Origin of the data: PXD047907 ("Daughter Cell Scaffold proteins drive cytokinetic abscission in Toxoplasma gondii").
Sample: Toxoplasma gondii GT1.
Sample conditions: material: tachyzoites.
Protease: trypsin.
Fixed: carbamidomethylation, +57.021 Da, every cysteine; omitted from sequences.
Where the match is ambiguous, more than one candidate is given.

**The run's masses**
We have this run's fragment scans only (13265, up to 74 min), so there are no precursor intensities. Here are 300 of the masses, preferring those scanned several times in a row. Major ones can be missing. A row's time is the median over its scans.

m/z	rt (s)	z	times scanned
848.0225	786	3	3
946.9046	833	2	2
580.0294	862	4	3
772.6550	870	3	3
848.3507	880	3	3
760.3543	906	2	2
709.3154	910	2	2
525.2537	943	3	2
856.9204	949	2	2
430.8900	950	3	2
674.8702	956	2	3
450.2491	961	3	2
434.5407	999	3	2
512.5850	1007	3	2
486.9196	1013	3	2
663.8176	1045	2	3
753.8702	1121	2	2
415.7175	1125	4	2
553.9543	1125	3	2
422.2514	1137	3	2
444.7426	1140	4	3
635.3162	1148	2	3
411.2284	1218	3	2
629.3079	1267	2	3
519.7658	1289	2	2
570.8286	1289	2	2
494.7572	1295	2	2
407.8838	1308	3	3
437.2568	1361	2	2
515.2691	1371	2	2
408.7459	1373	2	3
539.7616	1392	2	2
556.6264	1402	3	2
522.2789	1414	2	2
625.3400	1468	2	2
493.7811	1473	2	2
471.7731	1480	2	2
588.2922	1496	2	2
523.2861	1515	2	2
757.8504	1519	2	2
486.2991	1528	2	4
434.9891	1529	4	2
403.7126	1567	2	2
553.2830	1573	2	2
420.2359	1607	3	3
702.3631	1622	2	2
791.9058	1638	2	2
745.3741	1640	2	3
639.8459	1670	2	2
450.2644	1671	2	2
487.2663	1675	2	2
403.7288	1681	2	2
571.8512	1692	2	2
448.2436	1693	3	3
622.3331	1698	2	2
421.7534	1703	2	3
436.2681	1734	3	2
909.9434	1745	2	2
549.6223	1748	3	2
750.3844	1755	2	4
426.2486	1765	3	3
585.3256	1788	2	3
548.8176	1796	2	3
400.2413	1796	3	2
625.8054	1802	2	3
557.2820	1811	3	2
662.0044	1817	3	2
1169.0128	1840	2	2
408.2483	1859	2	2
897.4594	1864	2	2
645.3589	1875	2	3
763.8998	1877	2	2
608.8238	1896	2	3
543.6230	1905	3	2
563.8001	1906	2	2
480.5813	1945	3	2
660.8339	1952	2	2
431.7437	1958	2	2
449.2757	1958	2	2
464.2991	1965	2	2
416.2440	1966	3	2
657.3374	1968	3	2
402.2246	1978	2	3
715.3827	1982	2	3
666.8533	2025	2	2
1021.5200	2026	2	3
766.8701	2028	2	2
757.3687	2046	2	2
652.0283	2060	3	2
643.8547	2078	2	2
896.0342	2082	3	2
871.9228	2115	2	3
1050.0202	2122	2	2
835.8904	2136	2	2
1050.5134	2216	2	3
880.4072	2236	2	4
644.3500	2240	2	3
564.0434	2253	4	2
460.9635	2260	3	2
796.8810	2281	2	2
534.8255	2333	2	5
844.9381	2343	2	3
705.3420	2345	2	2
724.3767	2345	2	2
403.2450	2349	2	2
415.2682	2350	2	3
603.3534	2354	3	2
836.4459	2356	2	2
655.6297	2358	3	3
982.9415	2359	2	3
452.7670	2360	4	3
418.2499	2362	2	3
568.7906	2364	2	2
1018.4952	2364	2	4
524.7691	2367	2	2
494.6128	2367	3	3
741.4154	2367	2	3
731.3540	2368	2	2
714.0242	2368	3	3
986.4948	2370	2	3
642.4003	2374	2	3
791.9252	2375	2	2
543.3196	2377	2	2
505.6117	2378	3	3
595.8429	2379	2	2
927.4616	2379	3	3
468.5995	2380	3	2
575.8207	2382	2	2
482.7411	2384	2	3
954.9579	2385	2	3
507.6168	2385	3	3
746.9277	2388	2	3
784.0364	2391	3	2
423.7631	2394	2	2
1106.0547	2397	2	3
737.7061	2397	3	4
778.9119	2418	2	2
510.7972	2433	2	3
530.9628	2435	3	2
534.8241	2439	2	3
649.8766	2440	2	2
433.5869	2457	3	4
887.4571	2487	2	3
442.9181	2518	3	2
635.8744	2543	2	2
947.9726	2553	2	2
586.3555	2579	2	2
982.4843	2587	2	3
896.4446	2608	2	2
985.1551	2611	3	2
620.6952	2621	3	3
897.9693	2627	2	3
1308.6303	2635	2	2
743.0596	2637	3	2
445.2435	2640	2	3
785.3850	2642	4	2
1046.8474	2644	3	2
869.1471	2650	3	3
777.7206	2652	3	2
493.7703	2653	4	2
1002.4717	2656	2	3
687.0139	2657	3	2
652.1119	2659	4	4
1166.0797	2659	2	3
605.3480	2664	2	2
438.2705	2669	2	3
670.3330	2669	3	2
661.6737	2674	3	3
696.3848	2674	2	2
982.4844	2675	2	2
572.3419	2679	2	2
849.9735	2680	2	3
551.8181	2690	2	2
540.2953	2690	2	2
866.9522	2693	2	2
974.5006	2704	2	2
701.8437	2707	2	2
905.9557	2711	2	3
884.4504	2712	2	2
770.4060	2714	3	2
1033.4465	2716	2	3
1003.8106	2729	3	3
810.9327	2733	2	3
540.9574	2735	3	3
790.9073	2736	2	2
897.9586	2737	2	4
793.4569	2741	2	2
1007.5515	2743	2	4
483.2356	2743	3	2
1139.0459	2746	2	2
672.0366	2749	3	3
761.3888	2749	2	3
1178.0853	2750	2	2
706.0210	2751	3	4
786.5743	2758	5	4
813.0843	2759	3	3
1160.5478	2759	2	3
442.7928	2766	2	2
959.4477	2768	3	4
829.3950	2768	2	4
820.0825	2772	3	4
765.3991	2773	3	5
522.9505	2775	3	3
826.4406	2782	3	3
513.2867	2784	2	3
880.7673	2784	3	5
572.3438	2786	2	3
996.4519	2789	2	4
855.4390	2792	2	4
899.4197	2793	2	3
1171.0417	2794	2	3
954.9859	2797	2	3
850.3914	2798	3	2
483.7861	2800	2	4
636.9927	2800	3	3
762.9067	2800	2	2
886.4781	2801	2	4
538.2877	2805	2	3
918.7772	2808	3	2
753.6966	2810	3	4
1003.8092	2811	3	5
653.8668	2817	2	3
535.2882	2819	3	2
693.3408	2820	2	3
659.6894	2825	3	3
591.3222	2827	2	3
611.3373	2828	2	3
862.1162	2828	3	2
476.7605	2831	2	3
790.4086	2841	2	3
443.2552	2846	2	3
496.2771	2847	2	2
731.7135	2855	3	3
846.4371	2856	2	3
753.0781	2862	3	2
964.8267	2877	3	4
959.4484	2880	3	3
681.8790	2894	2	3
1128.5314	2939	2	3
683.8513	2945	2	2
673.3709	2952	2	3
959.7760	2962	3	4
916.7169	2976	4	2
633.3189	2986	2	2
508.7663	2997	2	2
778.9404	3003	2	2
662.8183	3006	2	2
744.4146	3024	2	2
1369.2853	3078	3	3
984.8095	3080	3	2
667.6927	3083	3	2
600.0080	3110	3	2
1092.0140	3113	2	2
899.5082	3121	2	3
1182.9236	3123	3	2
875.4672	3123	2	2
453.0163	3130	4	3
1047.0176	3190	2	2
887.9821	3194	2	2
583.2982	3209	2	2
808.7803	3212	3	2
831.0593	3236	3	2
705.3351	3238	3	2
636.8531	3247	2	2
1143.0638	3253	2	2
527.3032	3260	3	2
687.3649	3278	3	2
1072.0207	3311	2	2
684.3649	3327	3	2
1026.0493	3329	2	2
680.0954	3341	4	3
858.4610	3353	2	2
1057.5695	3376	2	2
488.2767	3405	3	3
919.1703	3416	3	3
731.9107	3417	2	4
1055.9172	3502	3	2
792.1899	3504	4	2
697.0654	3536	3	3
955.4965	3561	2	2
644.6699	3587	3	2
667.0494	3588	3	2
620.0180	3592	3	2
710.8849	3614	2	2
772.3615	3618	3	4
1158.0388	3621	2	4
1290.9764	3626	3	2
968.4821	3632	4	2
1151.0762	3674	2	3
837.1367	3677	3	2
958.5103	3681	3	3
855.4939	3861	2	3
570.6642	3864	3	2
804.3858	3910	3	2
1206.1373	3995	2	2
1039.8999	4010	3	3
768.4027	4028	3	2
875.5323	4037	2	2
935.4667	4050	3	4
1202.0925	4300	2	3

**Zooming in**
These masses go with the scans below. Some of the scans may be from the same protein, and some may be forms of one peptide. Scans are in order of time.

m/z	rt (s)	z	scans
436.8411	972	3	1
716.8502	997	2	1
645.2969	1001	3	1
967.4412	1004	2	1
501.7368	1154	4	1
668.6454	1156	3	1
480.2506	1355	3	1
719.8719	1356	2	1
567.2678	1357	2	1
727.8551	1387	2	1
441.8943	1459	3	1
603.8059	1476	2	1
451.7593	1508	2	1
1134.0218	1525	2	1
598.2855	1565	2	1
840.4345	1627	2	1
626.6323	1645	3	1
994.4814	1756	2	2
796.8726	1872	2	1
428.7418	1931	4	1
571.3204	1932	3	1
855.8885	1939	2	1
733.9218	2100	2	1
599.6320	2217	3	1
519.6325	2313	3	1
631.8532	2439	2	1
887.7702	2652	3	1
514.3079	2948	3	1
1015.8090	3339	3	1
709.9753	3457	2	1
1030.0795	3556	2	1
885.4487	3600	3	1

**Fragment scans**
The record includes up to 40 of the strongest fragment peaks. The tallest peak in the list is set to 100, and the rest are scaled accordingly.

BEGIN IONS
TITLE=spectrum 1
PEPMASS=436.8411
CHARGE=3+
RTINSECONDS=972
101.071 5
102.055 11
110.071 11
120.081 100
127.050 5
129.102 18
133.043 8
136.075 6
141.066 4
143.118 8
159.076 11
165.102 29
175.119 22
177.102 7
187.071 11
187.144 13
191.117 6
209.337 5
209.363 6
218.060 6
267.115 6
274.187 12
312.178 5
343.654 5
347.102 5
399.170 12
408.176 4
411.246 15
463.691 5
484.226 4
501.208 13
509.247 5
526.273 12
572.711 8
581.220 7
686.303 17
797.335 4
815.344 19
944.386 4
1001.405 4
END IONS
Match: FCGEECDHVR
ID confidence: almost certain
Protein: AMP-binding enzyme (TGGT1_224890, S7UW69)
Labelled peaks: immonium E (102.055), immonium H (110.071), immonium F (120.081), immonium C(cam) (133.043), internal GE-CO (159.076), y1 (175.119), internal GE (187.071), internal CG (218.060), y2 (274.187), y5++ (343.654), internal CGE (347.102), y6-H2O++ (399.170), y6++ (408.176), y3 (411.246), y7-H2O++ (463.691), y8++ (501.208), y4-NH3 (509.247), y4 (526.273), y9-NH3++ (572.711), y9++ (581.220), y5 (686.303), y6-H2O (797.335), y6 (815.344), y7 (944.386), y8 (1001.405)

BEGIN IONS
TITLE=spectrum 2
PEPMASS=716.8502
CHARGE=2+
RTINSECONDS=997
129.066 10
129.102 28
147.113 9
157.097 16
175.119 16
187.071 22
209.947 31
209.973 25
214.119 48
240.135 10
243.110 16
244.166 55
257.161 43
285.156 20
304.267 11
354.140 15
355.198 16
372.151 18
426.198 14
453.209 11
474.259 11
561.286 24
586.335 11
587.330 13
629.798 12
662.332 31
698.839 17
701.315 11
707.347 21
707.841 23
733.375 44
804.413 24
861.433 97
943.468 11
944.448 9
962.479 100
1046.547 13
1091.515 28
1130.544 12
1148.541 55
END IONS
Match: VGGAGETGAATSTEPK
ID confidence: almost certain
Protein: MORN repeat-containing protein (TGGT1_207830, A0A125YQH1)
Labelled peaks: internal GA (129.066), a2 (129.102), y1 (147.113), b2 (157.097), internal GE (187.071), b3 (214.119), internal GGAG (243.110), y2 (244.166), a4 (257.161), b4 (285.156), y3-H2O (355.198), b6-H2O (453.209), y4 (474.259), y5 (561.286), y14-H2O++ (629.798), y6 (662.332), p-H2O++ (707.841), y7 (733.375), y8 (804.413), y9 (861.433), y10 (962.479), y11 (1091.515), y12-H2O (1130.544), y12 (1148.541)

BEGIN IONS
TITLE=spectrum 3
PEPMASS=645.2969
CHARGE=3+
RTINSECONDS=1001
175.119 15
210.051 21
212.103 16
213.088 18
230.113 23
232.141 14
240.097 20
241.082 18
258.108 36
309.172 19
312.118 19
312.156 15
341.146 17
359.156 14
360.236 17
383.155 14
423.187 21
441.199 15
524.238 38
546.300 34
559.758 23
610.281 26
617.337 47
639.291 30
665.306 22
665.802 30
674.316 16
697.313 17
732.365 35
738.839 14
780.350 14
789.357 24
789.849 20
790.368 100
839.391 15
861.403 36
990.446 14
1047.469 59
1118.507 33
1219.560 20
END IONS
Match: QEVTEQTAGEEDAGEKGR
ID confidence: almost certain
Protein: Splicing factor U2AF protein (TGGT1_308920, S7W7M9)
Labelled peaks: y1 (175.119), a2 (230.113), y2 (232.141), b2-H2O (240.097), b2-NH3 (241.082), b2 (258.108), y6++ (309.172), internal TEQ-H2O (341.146), internal TEQ (359.156), y3 (360.236), b4-NH3 (441.199), y10++ (524.238), y5 (546.300), y11++ (559.758), y12++ (610.281), y6 (617.337), p-H2O+++ (639.291), y13-H2O++ (665.306), y13-NH3++ (665.802), y13++ (674.316), b6-H2O (697.313), y7 (732.365), y14++ (738.839), y15-H2O++ (780.350), y15++ (789.357), y8 (861.403), y9 (990.446), y10 (1047.469), y11 (1118.507), y12 (1219.560)

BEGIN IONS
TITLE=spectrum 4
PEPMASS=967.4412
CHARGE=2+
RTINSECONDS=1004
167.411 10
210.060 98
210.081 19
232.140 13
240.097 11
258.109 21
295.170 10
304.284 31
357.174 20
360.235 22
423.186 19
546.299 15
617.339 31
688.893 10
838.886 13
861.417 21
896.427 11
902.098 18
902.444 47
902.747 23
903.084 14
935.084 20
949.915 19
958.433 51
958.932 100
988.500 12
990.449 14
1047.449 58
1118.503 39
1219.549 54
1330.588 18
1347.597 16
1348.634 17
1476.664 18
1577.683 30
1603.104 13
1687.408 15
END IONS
The same neutral mass as scan 3, at another charge and at about the same time. Shared peaks include that scan's y2, y3, y5, y6, y8, y9, y11 and y12.
Match: QEVTEQTAGEEDAGEKGR
ID confidence: almost certain
Protein: Splicing factor U2AF protein (TGGT1_308920, S7W7M9)
Labelled peaks: y2 (232.140), b2-H2O (240.097), b2 (258.109), b3 (357.174), y3 (360.235), y5 (546.299), y6 (617.339), y16++ (838.886), y8 (861.417), p-H2O++ (958.433), p-NH3++ (958.932), y9 (990.449), y11 (1118.503), y12 (1219.549), y13-NH3 (1330.588), y13 (1347.597), y14 (1476.664), y15 (1577.683)

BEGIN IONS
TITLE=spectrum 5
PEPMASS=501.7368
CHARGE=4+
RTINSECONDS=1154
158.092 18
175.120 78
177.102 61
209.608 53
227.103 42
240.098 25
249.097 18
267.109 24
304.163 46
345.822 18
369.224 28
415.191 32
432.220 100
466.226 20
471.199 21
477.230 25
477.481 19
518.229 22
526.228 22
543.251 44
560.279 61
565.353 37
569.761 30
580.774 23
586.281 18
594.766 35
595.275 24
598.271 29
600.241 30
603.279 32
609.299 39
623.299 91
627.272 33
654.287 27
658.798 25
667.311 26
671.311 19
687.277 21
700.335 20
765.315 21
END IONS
Match: GFEHESKPEFQQQQER
ID confidence: almost certain
Protein: Splicing factor U2AF protein (TGGT1_308920, S7W7M9)
Labelled peaks: y1-NH3 (158.092), y1 (175.120), a2 (177.102), internal PE (227.103), internal EH-H2O (249.097), internal EH (267.109), y2 (304.163), y3-NH3 (415.191), y3 (432.220), b4 (471.199), y4-NH3 (543.251), y4 (560.279), y9-H2O++ (586.281), b10++ (594.766), y9++ (595.275), b5 (600.241), b11++ (658.798), y5-NH3 (671.311), b6 (687.277)

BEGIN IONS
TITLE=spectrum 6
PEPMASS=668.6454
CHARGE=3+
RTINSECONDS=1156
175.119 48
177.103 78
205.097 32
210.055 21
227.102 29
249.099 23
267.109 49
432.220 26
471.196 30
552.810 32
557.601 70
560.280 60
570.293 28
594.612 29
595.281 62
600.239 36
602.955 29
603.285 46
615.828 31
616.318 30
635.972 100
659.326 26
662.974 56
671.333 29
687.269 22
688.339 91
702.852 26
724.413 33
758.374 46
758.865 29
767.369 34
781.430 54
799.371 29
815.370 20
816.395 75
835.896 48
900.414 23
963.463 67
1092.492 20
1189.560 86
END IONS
The same neutral mass as scan 5, at another charge and at about the same time. Shared peaks include that scan's b4, b5, b6, y1, y3, y4 and y9++.
Match: GFEHESKPEFQQQQER
ID confidence: almost certain
Protein: Splicing factor U2AF protein (TGGT1_308920, S7W7M9)
Labelled peaks: y1 (175.119), a2 (177.103), b2 (205.097), internal PE (227.102), internal EH-H2O (249.099), internal EH (267.109), y3 (432.220), b4 (471.196), y13+++ (557.601), y4 (560.280), y9++ (595.281), b5 (600.239), y10++ (659.326), p-NH3+++ (662.974), b6 (687.269), y5 (688.339), y11++ (702.852), y12-H2O++ (758.374), y12-NH3++ (758.865), y12++ (767.369), y6-NH3 (799.371), b7 (815.370), y6 (816.395), y13++ (835.896), y14++ (900.414), y7 (963.463), y8 (1092.492), y9 (1189.560)

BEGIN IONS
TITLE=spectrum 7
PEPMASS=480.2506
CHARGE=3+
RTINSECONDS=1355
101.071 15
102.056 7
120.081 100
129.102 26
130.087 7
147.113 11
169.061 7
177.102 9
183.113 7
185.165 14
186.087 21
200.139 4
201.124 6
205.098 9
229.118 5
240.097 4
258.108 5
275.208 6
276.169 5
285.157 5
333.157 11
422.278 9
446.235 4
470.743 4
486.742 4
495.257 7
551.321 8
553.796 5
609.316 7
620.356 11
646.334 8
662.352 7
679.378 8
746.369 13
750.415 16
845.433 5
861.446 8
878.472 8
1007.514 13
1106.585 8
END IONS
Match: FGQVEQAQEFKK
ID confidence: almost certain
Protein: Putative ran binding family protein 1 (TGGT1_293340, A0A125YKE1)
Labelled peaks: immonium Q (101.071), immonium E (102.056), immonium F (120.081), y1-H2O (129.102), y1-NH3 (130.087), y1 (147.113), a2 (177.102), internal GQ (186.087), internal VE-CO (201.124), b2 (205.098), internal VE (229.118), internal EQ-H2O (240.097), internal EQ (258.108), y2 (275.208), internal FK (276.169), internal GQV (285.157), b3 (333.157), y3 (422.278), y8-H2O++ (495.257), y4 (551.321), y9++ (553.796), y10-NH3++ (609.316), y11++ (646.334), y5-NH3 (662.352), y5 (679.378), y6 (750.415), y7-NH3 (861.446), y7 (878.472), y8 (1007.514), y9 (1106.585)

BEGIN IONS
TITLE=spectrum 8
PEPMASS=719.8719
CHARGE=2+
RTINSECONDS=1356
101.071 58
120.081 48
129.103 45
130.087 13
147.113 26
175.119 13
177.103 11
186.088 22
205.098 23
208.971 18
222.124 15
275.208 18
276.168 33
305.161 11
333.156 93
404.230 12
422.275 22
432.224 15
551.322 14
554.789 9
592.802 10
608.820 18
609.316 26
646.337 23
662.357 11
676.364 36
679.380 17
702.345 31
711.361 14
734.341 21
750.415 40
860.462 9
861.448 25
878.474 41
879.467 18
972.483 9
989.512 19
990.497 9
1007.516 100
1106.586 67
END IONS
Same neutral mass as scan 7, at another charge and at about the same time. Shared peaks include scan 7's y3, y4, y5, y6, y7, y8, y9 and y11++.
Match: FGQVEQAQEFKK
ID confidence: almost certain
Protein: Putative ran binding family protein 1 (TGGT1_293340, A0A125YKE1)
Labelled peaks: immonium Q (101.071), immonium F (120.081), y1-H2O (129.103), y1-NH3 (130.087), y1 (147.113), a2 (177.103), internal GQ (186.088), b2 (205.098), y2 (275.208), a3 (305.161), b3 (333.156), a4 (404.230), y3 (422.275), b4 (432.224), y4 (551.322), y10-H2O++ (608.820), y10-NH3++ (609.316), y11++ (646.337), y5-NH3 (662.357), y5 (679.380), p-NH3++ (711.361), y6 (750.415), y7-H2O (860.462), y7-NH3 (861.448), y7 (878.474), y8-H2O (989.512), y8-NH3 (990.497), y8 (1007.516), y9 (1106.586)

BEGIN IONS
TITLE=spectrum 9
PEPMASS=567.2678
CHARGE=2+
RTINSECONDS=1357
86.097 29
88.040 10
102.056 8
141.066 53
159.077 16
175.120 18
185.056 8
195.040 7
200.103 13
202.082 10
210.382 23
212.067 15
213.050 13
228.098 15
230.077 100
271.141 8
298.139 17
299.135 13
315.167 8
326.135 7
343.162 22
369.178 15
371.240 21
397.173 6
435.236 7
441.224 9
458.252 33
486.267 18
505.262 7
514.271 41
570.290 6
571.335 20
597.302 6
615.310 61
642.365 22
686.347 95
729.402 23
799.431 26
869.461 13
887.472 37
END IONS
Match: unknown

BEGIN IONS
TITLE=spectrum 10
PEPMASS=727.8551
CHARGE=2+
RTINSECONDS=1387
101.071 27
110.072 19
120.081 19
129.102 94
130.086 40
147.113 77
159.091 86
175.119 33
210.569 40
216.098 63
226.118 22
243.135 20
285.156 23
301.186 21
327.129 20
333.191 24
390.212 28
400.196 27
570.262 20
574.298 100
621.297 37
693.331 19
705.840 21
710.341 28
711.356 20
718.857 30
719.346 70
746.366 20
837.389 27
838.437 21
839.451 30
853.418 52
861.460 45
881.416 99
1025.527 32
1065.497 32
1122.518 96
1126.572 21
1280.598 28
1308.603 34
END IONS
Match: RGASSFSSTPSGWK
ID confidence: highly likely
Protein: Splicing factor U2AF protein (TGGT1_308920, S7W7M9)
Labelled peaks: immonium F (120.081), y1-H2O (129.102), y1-NH3 (130.086), y1 (147.113), immonium W (159.091), internal GAS (216.098), y2 (333.191), y3 (390.212), y5 (574.298), y12++ (621.297), b7 (693.331), p-H2O++ (718.857), p-NH3++ (719.346), a9 (853.418), b9 (881.416), b11 (1065.497), b12 (1122.518), y13-H2O (1280.598), b13 (1308.603)

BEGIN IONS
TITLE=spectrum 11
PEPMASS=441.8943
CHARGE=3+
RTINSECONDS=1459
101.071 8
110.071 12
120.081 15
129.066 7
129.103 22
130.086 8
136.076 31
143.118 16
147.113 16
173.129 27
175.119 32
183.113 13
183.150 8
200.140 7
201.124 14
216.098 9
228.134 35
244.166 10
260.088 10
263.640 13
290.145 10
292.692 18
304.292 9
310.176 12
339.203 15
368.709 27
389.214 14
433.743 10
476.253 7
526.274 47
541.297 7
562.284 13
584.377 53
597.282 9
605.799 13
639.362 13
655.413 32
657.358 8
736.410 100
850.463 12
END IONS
Match: LSGDTNPLHVDR
ID confidence: almost certain
Protein: MaoC family domain-containing protein (TGGT1_229140, S7V249)
Labelled peaks: immonium H (110.071), a2 (173.129), y1 (175.119), b2-H2O (183.113), b2 (201.124), internal TN (216.098), internal SGD (260.088), y4++ (263.640), y2 (290.145), y6++ (368.709), y3 (389.214), y8++ (476.253), y4 (526.274), y10++ (562.284), y11-NH3++ (597.282), y11++ (605.799), y5 (639.362), y6 (736.410), y7 (850.463)

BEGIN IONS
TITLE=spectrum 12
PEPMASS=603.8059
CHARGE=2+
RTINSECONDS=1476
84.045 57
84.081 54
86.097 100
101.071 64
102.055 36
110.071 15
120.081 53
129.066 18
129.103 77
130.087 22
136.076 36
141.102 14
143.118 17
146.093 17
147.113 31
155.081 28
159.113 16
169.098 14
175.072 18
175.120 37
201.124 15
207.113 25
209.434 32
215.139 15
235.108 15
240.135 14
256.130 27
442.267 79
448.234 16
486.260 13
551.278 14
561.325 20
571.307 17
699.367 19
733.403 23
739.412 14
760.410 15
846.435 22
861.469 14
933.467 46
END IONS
Match: SSVSFQEPPTK
ID confidence: almost certain
Protein: MaoC family domain-containing protein (TGGT1_229140, S7V249)
Labelled peaks: immonium E-H2O (84.045), immonium K-NH3 (84.081), immonium Q (101.071), immonium E (102.055), immonium F (120.081), y1-H2O (129.103), y1-NH3 (130.087), y1 (147.113), b2 (175.072), b3-H2O (256.130), y4 (442.267), y10-H2O++ (551.278), y5 (571.307), y6 (699.367), y7 (846.435), y8 (933.467)

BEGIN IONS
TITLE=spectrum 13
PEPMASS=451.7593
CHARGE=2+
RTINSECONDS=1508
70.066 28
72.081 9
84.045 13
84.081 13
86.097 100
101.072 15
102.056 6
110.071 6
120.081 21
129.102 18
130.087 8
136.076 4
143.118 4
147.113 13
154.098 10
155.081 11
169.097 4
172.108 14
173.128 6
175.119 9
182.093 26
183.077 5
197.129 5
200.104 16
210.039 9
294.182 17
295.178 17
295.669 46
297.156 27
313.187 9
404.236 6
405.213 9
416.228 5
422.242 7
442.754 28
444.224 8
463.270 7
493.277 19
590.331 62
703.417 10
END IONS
Match: QALPAQFK
ID confidence: almost certain
Protein: Ribosomal protein RPL6 (TGGT1_313390, S7UT72)
Labelled peaks: immonium P (70.066), immonium Q-NH3 (84.045), immonium K-NH3 (84.081), immonium L/I (86.097), a1 (101.072), immonium F (120.081), y1-H2O (129.102), y1-NH3 (130.087), y1 (147.113), internal PA (169.097), a2 (172.108), b2-H2O (182.093), b2-NH3 (183.077), b2 (200.104), y2 (294.182), b3-H2O (295.178), y5++ (295.669), internal PAQ (297.156), b3 (313.187), y3-NH3 (405.213), y3 (422.242), p-H2O++ (442.754), internal PAQF (444.224), b5-H2O (463.270), y4 (493.277), y5 (590.331), y6 (703.417)

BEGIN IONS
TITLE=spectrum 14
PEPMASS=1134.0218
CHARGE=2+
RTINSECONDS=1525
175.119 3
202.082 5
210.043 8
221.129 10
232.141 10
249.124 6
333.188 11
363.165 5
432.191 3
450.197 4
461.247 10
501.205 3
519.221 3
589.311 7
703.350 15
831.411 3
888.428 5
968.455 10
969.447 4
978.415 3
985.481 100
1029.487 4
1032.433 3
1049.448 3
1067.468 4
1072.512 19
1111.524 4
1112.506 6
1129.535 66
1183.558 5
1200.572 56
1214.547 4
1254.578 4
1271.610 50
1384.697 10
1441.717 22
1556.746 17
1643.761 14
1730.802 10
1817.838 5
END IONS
Match: not identified

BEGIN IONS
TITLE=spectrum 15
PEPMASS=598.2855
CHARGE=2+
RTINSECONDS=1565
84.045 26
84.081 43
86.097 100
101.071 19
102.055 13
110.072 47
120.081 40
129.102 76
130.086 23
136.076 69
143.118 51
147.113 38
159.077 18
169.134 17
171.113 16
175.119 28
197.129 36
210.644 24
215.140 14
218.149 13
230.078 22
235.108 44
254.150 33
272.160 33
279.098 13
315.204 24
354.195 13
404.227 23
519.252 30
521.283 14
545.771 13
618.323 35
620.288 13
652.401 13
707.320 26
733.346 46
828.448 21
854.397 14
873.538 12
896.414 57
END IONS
Match: GLGNFSSAEDAK
ID confidence: almost certain
Protein: MaoC family domain-containing protein (TGGT1_229140, S7V249)
Labelled peaks: immonium E-H2O (84.045), immonium K-NH3 (84.081), immonium L/I (86.097), immonium E (102.055), immonium F (120.081), y1-H2O (129.102), y1-NH3 (130.086), a2 (143.118), y1 (147.113), b2 (171.113), y2 (218.149), y6 (620.288), y7 (707.320), y8 (854.397)

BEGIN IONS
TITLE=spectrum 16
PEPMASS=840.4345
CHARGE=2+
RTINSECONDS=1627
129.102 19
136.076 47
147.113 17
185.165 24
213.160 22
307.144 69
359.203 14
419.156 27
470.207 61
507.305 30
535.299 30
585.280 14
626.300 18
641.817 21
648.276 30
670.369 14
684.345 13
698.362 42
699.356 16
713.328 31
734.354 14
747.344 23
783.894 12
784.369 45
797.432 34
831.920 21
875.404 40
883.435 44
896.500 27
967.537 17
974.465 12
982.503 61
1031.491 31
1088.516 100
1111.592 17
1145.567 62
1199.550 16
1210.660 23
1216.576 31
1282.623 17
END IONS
Match: IVANHYVVASGVYCK
ID confidence: almost certain
Protein: Putative ran binding family protein 1 (TGGT1_293340, A0A125YKE1)
Labelled peaks: y1-H2O (129.102), immonium Y (136.076), y1 (147.113), a2 (185.165), b2 (213.160), y2 (307.144), y3 (470.207), a5 (507.305), b5 (535.299), y5 (626.300), y11++ (641.817), a6 (670.369), b6 (698.362), y6 (713.328), y13++ (734.354), y14++ (783.894), y7 (784.369), b7 (797.432), p-NH3++ (831.920), y8 (883.435), b8 (896.500), b9 (967.537), y9 (982.503), b11 (1111.592), y10 (1145.567), b12 (1210.660), y11 (1282.623)

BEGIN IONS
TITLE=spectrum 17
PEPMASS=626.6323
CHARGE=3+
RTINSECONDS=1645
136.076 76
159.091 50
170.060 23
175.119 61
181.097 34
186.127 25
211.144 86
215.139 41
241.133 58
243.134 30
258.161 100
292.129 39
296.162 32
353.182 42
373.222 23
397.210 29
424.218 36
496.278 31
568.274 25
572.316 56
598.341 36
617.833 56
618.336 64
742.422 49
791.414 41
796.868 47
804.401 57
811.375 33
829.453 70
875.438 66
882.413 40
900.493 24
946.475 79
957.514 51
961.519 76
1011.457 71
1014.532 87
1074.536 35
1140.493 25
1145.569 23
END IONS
Match: WVSSTGDAQAAGEWKER
ID confidence: almost certain
Protein: Putative ran binding family protein 1 (TGGT1_293340, A0A125YKE1)
Labelled peaks: immonium W (159.091), y1 (175.119), a2 (258.161), y4 (618.336), y15++ (796.868), y6 (804.401), y7 (875.438), y8 (946.475), y9 (1074.536), y10 (1145.569)

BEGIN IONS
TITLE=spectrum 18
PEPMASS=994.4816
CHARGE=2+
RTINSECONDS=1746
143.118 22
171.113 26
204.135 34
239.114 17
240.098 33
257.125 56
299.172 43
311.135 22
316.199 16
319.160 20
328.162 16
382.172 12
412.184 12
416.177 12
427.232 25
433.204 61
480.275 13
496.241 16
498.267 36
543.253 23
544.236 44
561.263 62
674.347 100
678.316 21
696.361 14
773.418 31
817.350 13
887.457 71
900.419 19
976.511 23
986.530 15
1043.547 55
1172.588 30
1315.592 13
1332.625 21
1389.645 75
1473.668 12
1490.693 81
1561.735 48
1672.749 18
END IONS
Match: no peptide assigned

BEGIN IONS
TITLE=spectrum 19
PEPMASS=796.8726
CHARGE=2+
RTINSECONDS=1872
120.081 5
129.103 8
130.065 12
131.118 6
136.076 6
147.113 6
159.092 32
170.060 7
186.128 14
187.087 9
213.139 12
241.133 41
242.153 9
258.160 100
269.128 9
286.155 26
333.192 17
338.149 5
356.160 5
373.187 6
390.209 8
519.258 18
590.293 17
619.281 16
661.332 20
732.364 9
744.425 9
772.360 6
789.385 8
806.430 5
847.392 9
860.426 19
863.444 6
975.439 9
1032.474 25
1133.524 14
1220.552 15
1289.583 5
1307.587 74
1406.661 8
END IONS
Relative to scan 17, the neutral mass is about 285.14 Da lighter. Moved by the same mass: that scan's y4 to 333.192 (y2 here), y6 to 519.258 (y4 here), y7 to 590.293 (y5 here), y8 to 661.332 (y6 here), y9 to 789.385 (y7 here).
Match: WVSSTGDAQAAGEWK
ID confidence: almost certain
Protein: Putative ran binding family protein 1 (TGGT1_293340, A0A125YKE1)
Labelled peaks: y1-H2O (129.103), y1 (147.113), immonium W (159.092), a2 (258.160), b2 (286.155), y2 (333.192), b3 (373.187), y4 (519.258), y5 (590.293), y6 (661.332), y7-NH3 (772.360), y7 (789.385), y8 (860.426), y10 (1032.474), y11 (1133.524), y12 (1220.552), y13-H2O (1289.583), y13 (1307.587), y14 (1406.661)

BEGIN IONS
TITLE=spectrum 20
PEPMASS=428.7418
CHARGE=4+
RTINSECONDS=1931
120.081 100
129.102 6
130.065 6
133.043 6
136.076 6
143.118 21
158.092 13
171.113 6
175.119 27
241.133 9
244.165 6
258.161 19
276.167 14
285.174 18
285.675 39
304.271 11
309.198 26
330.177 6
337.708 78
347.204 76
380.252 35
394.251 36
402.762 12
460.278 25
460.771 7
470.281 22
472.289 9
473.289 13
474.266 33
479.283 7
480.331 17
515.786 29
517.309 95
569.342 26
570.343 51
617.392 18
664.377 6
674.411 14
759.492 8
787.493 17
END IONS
Match: RPILHGLCTFGIATR
ID confidence: almost certain
Protein: MaoC family domain-containing protein (TGGT1_229140, S7V249)
Labelled peaks: immonium F (120.081), immonium C(cam) (133.043), internal GL-CO (143.118), y1-NH3 (158.092), internal GL (171.113), y1 (175.119), y2 (276.167), b5++ (309.198), y3-NH3 (330.177), b6++ (337.708), y3 (347.204), b7++ (394.251), b8++ (474.266), b4 (480.331), b9-H2O++ (515.786), y5 (517.309), b5 (617.392), y6 (664.377), b6 (674.411), b7 (787.493)

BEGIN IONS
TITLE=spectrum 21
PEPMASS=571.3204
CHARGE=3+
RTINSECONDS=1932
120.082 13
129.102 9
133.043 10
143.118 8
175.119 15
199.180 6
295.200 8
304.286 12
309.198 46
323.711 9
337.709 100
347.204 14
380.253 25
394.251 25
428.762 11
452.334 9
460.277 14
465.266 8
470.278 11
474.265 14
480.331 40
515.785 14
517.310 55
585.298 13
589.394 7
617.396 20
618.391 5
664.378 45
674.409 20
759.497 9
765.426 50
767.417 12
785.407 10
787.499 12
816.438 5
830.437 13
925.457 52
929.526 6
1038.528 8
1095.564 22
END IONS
The same neutral mass as scan 20, in a different charge state and at about the same time. Shared peaks include that scan's b6++, b7, b7++, b8++, y1, y3, y5 and y6.
Match: RPILHGLCTFGIATR
ID confidence: almost certain
Protein: MaoC family domain-containing protein (TGGT1_229140, S7V249)
Labelled peaks: immonium F (120.082), immonium C(cam) (133.043), y1 (175.119), b5++ (309.198), b6++ (337.709), y3 (347.204), b7++ (394.251), a4 (452.334), b8-H2O++ (465.266), b8++ (474.265), b4 (480.331), b9-H2O++ (515.785), y5 (517.310), y6 (664.378), b6 (674.409), a7 (759.497), y7 (765.426), b7 (787.499), y8 (925.457), y10 (1095.564)

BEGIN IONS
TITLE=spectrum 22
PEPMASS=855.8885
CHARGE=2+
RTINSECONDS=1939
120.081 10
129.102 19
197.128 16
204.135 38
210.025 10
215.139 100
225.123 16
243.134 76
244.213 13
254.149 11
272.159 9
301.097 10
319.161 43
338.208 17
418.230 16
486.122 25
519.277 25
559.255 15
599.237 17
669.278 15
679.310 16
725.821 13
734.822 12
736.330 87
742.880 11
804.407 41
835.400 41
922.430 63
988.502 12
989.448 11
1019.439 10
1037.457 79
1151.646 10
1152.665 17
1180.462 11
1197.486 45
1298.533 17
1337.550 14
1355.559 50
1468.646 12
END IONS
Match: none found

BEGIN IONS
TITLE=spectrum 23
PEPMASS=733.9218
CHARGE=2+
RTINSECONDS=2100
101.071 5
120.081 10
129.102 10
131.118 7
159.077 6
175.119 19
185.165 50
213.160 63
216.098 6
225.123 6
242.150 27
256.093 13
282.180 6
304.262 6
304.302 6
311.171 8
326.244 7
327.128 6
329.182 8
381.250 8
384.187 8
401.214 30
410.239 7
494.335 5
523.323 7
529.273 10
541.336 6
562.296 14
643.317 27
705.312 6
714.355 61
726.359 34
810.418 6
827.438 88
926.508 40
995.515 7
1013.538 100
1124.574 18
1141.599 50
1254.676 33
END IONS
Match: VIIQSVLANQPER
ID confidence: almost certain
Protein: MaoC family domain-containing protein (TGGT1_229140, S7V249)
Labelled peaks: immonium Q (101.071), y1 (175.119), a2 (185.165), b2 (213.160), internal QS (216.098), internal IQ (242.150), internal IQS-H2O (311.171), b3 (326.244), internal IQS (329.182), y3-NH3 (384.187), y3 (401.214), b5-H2O (523.323), y4 (529.273), b5 (541.336), y10-H2O++ (562.296), y5 (643.317), y6 (714.355), y7-NH3 (810.418), y7 (827.438), y8 (926.508), y9 (1013.538), y10-NH3 (1124.574), y10 (1141.599), y11 (1254.676)

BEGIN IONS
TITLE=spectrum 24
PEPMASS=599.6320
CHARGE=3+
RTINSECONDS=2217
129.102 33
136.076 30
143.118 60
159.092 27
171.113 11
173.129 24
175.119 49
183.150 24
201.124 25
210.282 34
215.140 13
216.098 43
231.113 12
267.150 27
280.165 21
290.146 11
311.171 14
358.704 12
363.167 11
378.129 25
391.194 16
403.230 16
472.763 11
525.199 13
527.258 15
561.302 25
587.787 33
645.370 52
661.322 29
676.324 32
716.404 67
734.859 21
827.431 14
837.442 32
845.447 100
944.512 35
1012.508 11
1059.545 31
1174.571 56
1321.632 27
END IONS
Match: unidentified

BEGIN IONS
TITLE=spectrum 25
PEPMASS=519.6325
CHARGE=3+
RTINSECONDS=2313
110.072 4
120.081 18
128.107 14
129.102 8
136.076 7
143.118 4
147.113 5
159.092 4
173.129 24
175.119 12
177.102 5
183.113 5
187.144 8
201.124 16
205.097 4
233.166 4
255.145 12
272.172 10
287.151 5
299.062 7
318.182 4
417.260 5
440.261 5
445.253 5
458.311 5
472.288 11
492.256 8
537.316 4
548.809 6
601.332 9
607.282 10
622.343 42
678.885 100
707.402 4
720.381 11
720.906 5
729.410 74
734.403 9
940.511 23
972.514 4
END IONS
Match: VTLFRPLEESIPR
ID confidence: almost certain
Protein: MaoC family domain-containing protein (TGGT1_229140, S7V249)
Labelled peaks: immonium F (120.081), a2 (173.129), y1 (175.119), b2-H2O (183.113), b2 (201.124), y2-NH3 (255.145), y2 (272.172), internal LFR (417.260), y4 (472.288), y9++ (548.809), y5 (601.332), y10++ (622.343), y11++ (678.885), y12++ (729.410), y8 (940.511)

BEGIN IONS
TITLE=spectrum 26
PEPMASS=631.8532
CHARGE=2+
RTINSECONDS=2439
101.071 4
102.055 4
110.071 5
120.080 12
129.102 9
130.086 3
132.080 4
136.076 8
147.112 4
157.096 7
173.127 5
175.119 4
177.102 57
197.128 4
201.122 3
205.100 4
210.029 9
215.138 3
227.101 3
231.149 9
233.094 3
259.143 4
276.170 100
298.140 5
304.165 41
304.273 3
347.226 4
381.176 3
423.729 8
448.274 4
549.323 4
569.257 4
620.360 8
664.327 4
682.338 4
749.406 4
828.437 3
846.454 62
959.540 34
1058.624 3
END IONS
Match: unknown

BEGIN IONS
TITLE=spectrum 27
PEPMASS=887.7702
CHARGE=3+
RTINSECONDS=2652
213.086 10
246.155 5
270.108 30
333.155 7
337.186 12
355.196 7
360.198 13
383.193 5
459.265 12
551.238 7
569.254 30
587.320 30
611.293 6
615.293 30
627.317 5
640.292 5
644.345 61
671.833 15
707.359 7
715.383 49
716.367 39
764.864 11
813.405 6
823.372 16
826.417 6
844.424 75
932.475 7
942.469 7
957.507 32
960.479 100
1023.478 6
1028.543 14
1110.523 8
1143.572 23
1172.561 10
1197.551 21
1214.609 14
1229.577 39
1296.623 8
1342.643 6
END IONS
Match: unidentified

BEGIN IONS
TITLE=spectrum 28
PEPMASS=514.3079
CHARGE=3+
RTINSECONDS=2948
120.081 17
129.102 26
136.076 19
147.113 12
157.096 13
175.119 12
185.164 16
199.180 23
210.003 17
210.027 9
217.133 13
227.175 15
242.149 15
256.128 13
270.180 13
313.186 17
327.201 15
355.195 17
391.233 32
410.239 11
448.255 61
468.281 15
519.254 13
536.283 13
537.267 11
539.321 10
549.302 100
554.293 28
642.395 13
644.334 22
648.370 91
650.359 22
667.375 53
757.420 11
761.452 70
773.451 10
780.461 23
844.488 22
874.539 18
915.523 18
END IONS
Match: QLAPSGLLLVTGPFK
ID confidence: almost certain
Protein: Ribosomal protein RPL6 (TGGT1_313390, S7UT72)
Labelled peaks: immonium F (120.081), y1-H2O (129.102), y1 (147.113), internal LL-CO (199.180), internal LL (227.175), b2 (242.149), internal APS (256.128), b3 (313.186), internal PSGL (355.195), y3 (391.233), b4 (410.239), y4 (448.255), internal PSGLL (468.281), b6-H2O (536.283), b6-NH3 (537.267), y5 (549.302), b6 (554.293), y6 (648.370), b7 (667.375), y7 (761.452), b8 (780.461), y8 (874.539)

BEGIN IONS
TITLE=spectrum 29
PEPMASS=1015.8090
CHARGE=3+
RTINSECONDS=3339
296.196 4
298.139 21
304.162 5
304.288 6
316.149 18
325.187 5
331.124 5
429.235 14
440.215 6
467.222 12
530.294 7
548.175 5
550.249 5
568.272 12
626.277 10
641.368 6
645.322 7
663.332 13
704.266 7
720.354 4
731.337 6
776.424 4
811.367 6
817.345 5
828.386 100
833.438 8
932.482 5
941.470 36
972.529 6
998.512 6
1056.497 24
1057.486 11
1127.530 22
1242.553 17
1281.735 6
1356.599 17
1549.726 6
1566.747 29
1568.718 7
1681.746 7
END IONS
Match: DSIIYALGVGCSQDPLNDADLPYTYER
ID confidence: almost certain
Protein: MaoC family domain-containing protein (TGGT1_229140, S7V249)
Labelled peaks: b3-H2O (298.139), y2 (304.162), b3 (316.149), internal PLN (325.187), internal SQD (331.124), b4 (429.235), internal DPLN (440.215), y3 (467.222), y4 (568.272), internal PLNDAD (626.277), b6-H2O (645.322), b6 (663.332), y5 (731.337), b7 (776.424), y6-NH3 (811.367), y6 (828.386), b8 (833.438), y7 (941.470), y8 (1056.497), y9 (1127.530), y10 (1242.553), y11 (1356.599), y13-NH3 (1549.726), y13 (1566.747), y14 (1681.746)

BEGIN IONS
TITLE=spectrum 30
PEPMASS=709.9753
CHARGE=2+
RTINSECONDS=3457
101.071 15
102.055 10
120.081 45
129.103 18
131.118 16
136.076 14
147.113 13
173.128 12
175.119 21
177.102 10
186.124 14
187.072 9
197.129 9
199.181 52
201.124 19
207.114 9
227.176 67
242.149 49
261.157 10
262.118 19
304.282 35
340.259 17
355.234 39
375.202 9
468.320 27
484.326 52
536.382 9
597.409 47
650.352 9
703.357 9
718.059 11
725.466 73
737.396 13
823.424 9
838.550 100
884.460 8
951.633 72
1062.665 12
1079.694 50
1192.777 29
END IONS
Match: LLLQLLQLPVIR
ID confidence: almost certain
Protein: Exportin-T (TGGT1_214830, S7VZE0)
Labelled peaks: immonium Q (101.071), y1 (175.119), internal PV (197.129), a2 (199.181), b2 (227.176), internal LQ (242.149), b3 (340.259), internal LLQ (355.234), b4 (468.320), y4 (484.326), y5 (597.409), y6 (725.466), y7 (838.550), y8 (951.633), y9-NH3 (1062.665), y9 (1079.694), y10 (1192.777)

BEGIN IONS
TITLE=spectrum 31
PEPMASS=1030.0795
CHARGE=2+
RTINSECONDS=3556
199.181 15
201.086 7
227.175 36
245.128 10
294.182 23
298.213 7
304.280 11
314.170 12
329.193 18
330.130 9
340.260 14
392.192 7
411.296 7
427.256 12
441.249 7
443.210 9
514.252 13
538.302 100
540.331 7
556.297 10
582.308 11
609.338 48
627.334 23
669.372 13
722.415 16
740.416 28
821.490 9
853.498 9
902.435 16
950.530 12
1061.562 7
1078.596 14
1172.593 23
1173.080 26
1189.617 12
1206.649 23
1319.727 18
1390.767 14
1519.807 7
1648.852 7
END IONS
Match: ILLAEEAIQQEVIAPFFK
ID confidence: almost certain
Protein: Splicing factor U2AF protein (TGGT1_308920, S7W7M9)
Labelled peaks: a2 (199.181), internal AE (201.086), b2 (227.175), internal PF (245.128), y2 (294.182), internal LLA (298.213), internal LAE (314.170), internal AEE (330.130), b3 (340.260), b4 (411.296), internal LLAE (427.256), y3 (441.249), internal LAEE (443.210), y4 (538.302), b5 (540.331), y5 (609.338), b6 (669.372), y6 (722.415), b7 (740.416), y7 (821.490), b8 (853.498), y8 (950.530), y9-NH3 (1061.562), y9 (1078.596), y10-NH3 (1189.617), y10 (1206.649), y11 (1319.727), y12 (1390.767), y13 (1519.807), y14 (1648.852)

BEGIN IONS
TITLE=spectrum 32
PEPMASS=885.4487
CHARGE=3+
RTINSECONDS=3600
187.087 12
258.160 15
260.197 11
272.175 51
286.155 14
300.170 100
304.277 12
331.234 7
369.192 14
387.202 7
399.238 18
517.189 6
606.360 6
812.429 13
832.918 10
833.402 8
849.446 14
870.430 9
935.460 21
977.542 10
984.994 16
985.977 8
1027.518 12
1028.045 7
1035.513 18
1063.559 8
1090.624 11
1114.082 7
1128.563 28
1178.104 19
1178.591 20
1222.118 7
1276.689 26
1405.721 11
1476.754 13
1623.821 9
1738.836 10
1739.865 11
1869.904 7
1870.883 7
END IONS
Match: IWVWTVMDFAEGELKNEQFALK
ID confidence: almost certain
Protein: Putative ran binding family protein 1 (TGGT1_293340, A0A125YKE1)
Labelled peaks: internal WV-CO (258.160), y2 (260.197), a2 (272.175), internal WV (286.155), b2 (300.170), y3 (331.234), internal VWT-H2O (369.192), internal VWT (387.202), b3 (399.238), y5 (606.360), y14++ (812.429), y7 (849.446), y16++ (935.460), y8 (977.542), y17++ (984.994), y18++ (1035.513), y9 (1090.624), y19++ (1128.563), y11 (1276.689), y12 (1405.721), y13 (1476.754), y16 (1869.904)

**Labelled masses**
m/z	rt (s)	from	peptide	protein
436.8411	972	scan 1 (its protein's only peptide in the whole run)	FCGEECDHVR	AMP-binding enzyme (S7UW69) (rests on one peptide)
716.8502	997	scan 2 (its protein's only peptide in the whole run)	VGGAGETGAATSTEPK	MORN repeat-containing protein (A0A125YQH1) (rests on one peptide)
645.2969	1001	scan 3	QEVTEQTAGEEDAGEKGR	Splicing factor U2AF protein (S7W7M9)
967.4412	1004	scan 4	QEVTEQTAGEEDAGEKGR	Splicing factor U2AF protein (S7W7M9)
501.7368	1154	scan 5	GFEHESKPEFQQQQER	Splicing factor U2AF protein (S7W7M9)
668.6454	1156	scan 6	GFEHESKPEFQQQQER	Splicing factor U2AF protein (S7W7M9)
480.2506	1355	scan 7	FGQVEQAQEFKK	Putative ran binding family protein 1 (A0A125YKE1)
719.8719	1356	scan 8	FGQVEQAQEFKK	Putative ran binding family protein 1 (A0A125YKE1)
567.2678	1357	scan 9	not assigned	-
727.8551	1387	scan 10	RGASSFSSTPSGWK	Splicing factor U2AF protein (S7W7M9)
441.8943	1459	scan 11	LSGDTNPLHVDR	MaoC family domain-containing protein (S7V249)
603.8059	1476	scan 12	SSVSFQEPPTK	MaoC family domain-containing protein (S7V249)
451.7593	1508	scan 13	QALPAQFK	Ribosomal protein RPL6 (S7UT72)
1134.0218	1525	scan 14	not assigned	-
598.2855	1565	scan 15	GLGNFSSAEDAK	MaoC family domain-containing protein (S7V249)
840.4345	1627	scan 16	IVANHYVVASGVYCK	Putative ran binding family protein 1 (A0A125YKE1)
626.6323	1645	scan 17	WVSSTGDAQAAGEWKER	Putative ran binding family protein 1 (A0A125YKE1)
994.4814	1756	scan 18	not assigned	-
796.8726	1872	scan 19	WVSSTGDAQAAGEWK	Putative ran binding family protein 1 (A0A125YKE1)
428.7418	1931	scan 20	RPILHGLCTFGIATR	MaoC family domain-containing protein (S7V249)
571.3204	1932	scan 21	RPILHGLCTFGIATR	MaoC family domain-containing protein (S7V249)
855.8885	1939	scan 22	not assigned	-
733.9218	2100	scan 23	VIIQSVLANQPER	MaoC family domain-containing protein (S7V249)
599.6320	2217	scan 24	not assigned	-
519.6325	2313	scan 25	VTLFRPLEESIPR	MaoC family domain-containing protein (S7V249)
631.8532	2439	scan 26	not assigned	-
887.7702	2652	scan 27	not assigned	-
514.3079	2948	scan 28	QLAPSGLLLVTGPFK	Ribosomal protein RPL6 (S7UT72)
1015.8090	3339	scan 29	DSIIYALGVGCSQDPLNDADLPYTYER	MaoC family domain-containing protein (S7V249)
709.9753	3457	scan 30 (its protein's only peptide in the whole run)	LLLQLLQLPVIR	Exportin-T (S7VZE0) (rests on one peptide)
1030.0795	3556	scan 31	ILLAEEAIQQEVIAPFFK	Splicing factor U2AF protein (S7W7M9)
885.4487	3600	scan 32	IWVWTVMDFAEGELKNEQFALK	Putative ran binding family protein 1 (A0A125YKE1)

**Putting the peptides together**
- Scans 3, 4, 5, 6, 10 and 31: 4 peptides of Splicing factor U2AF protein (TGGT1_308920, S7W7M9). These scans cover residues 96-109, 436-453, 539-554 and 567-584 of its 770 residues.
- Scans 7, 8, 16, 17, 19 and 32: 5 peptides of Putative ran binding family protein 1 (TGGT1_293340, A0A125YKE1). These scans cover residues 70-86, 114-128 and 138-171 of its 212 residues.
- Scans 11, 12, 15, 20, 21, 23, 25 and 29: 7 peptides of MaoC family domain-containing protein (TGGT1_229140, S7V249). These scans cover residues 27-53, 99-111, 156-167, 181-191, 207-218 and 228-255 of its 324 residues.
- Scans 13 and 28: 2 peptides of Ribosomal protein RPL6 (TGGT1_313390, S7UT72). These scans cover residues 192-206 and 274-281 of its 322 residues.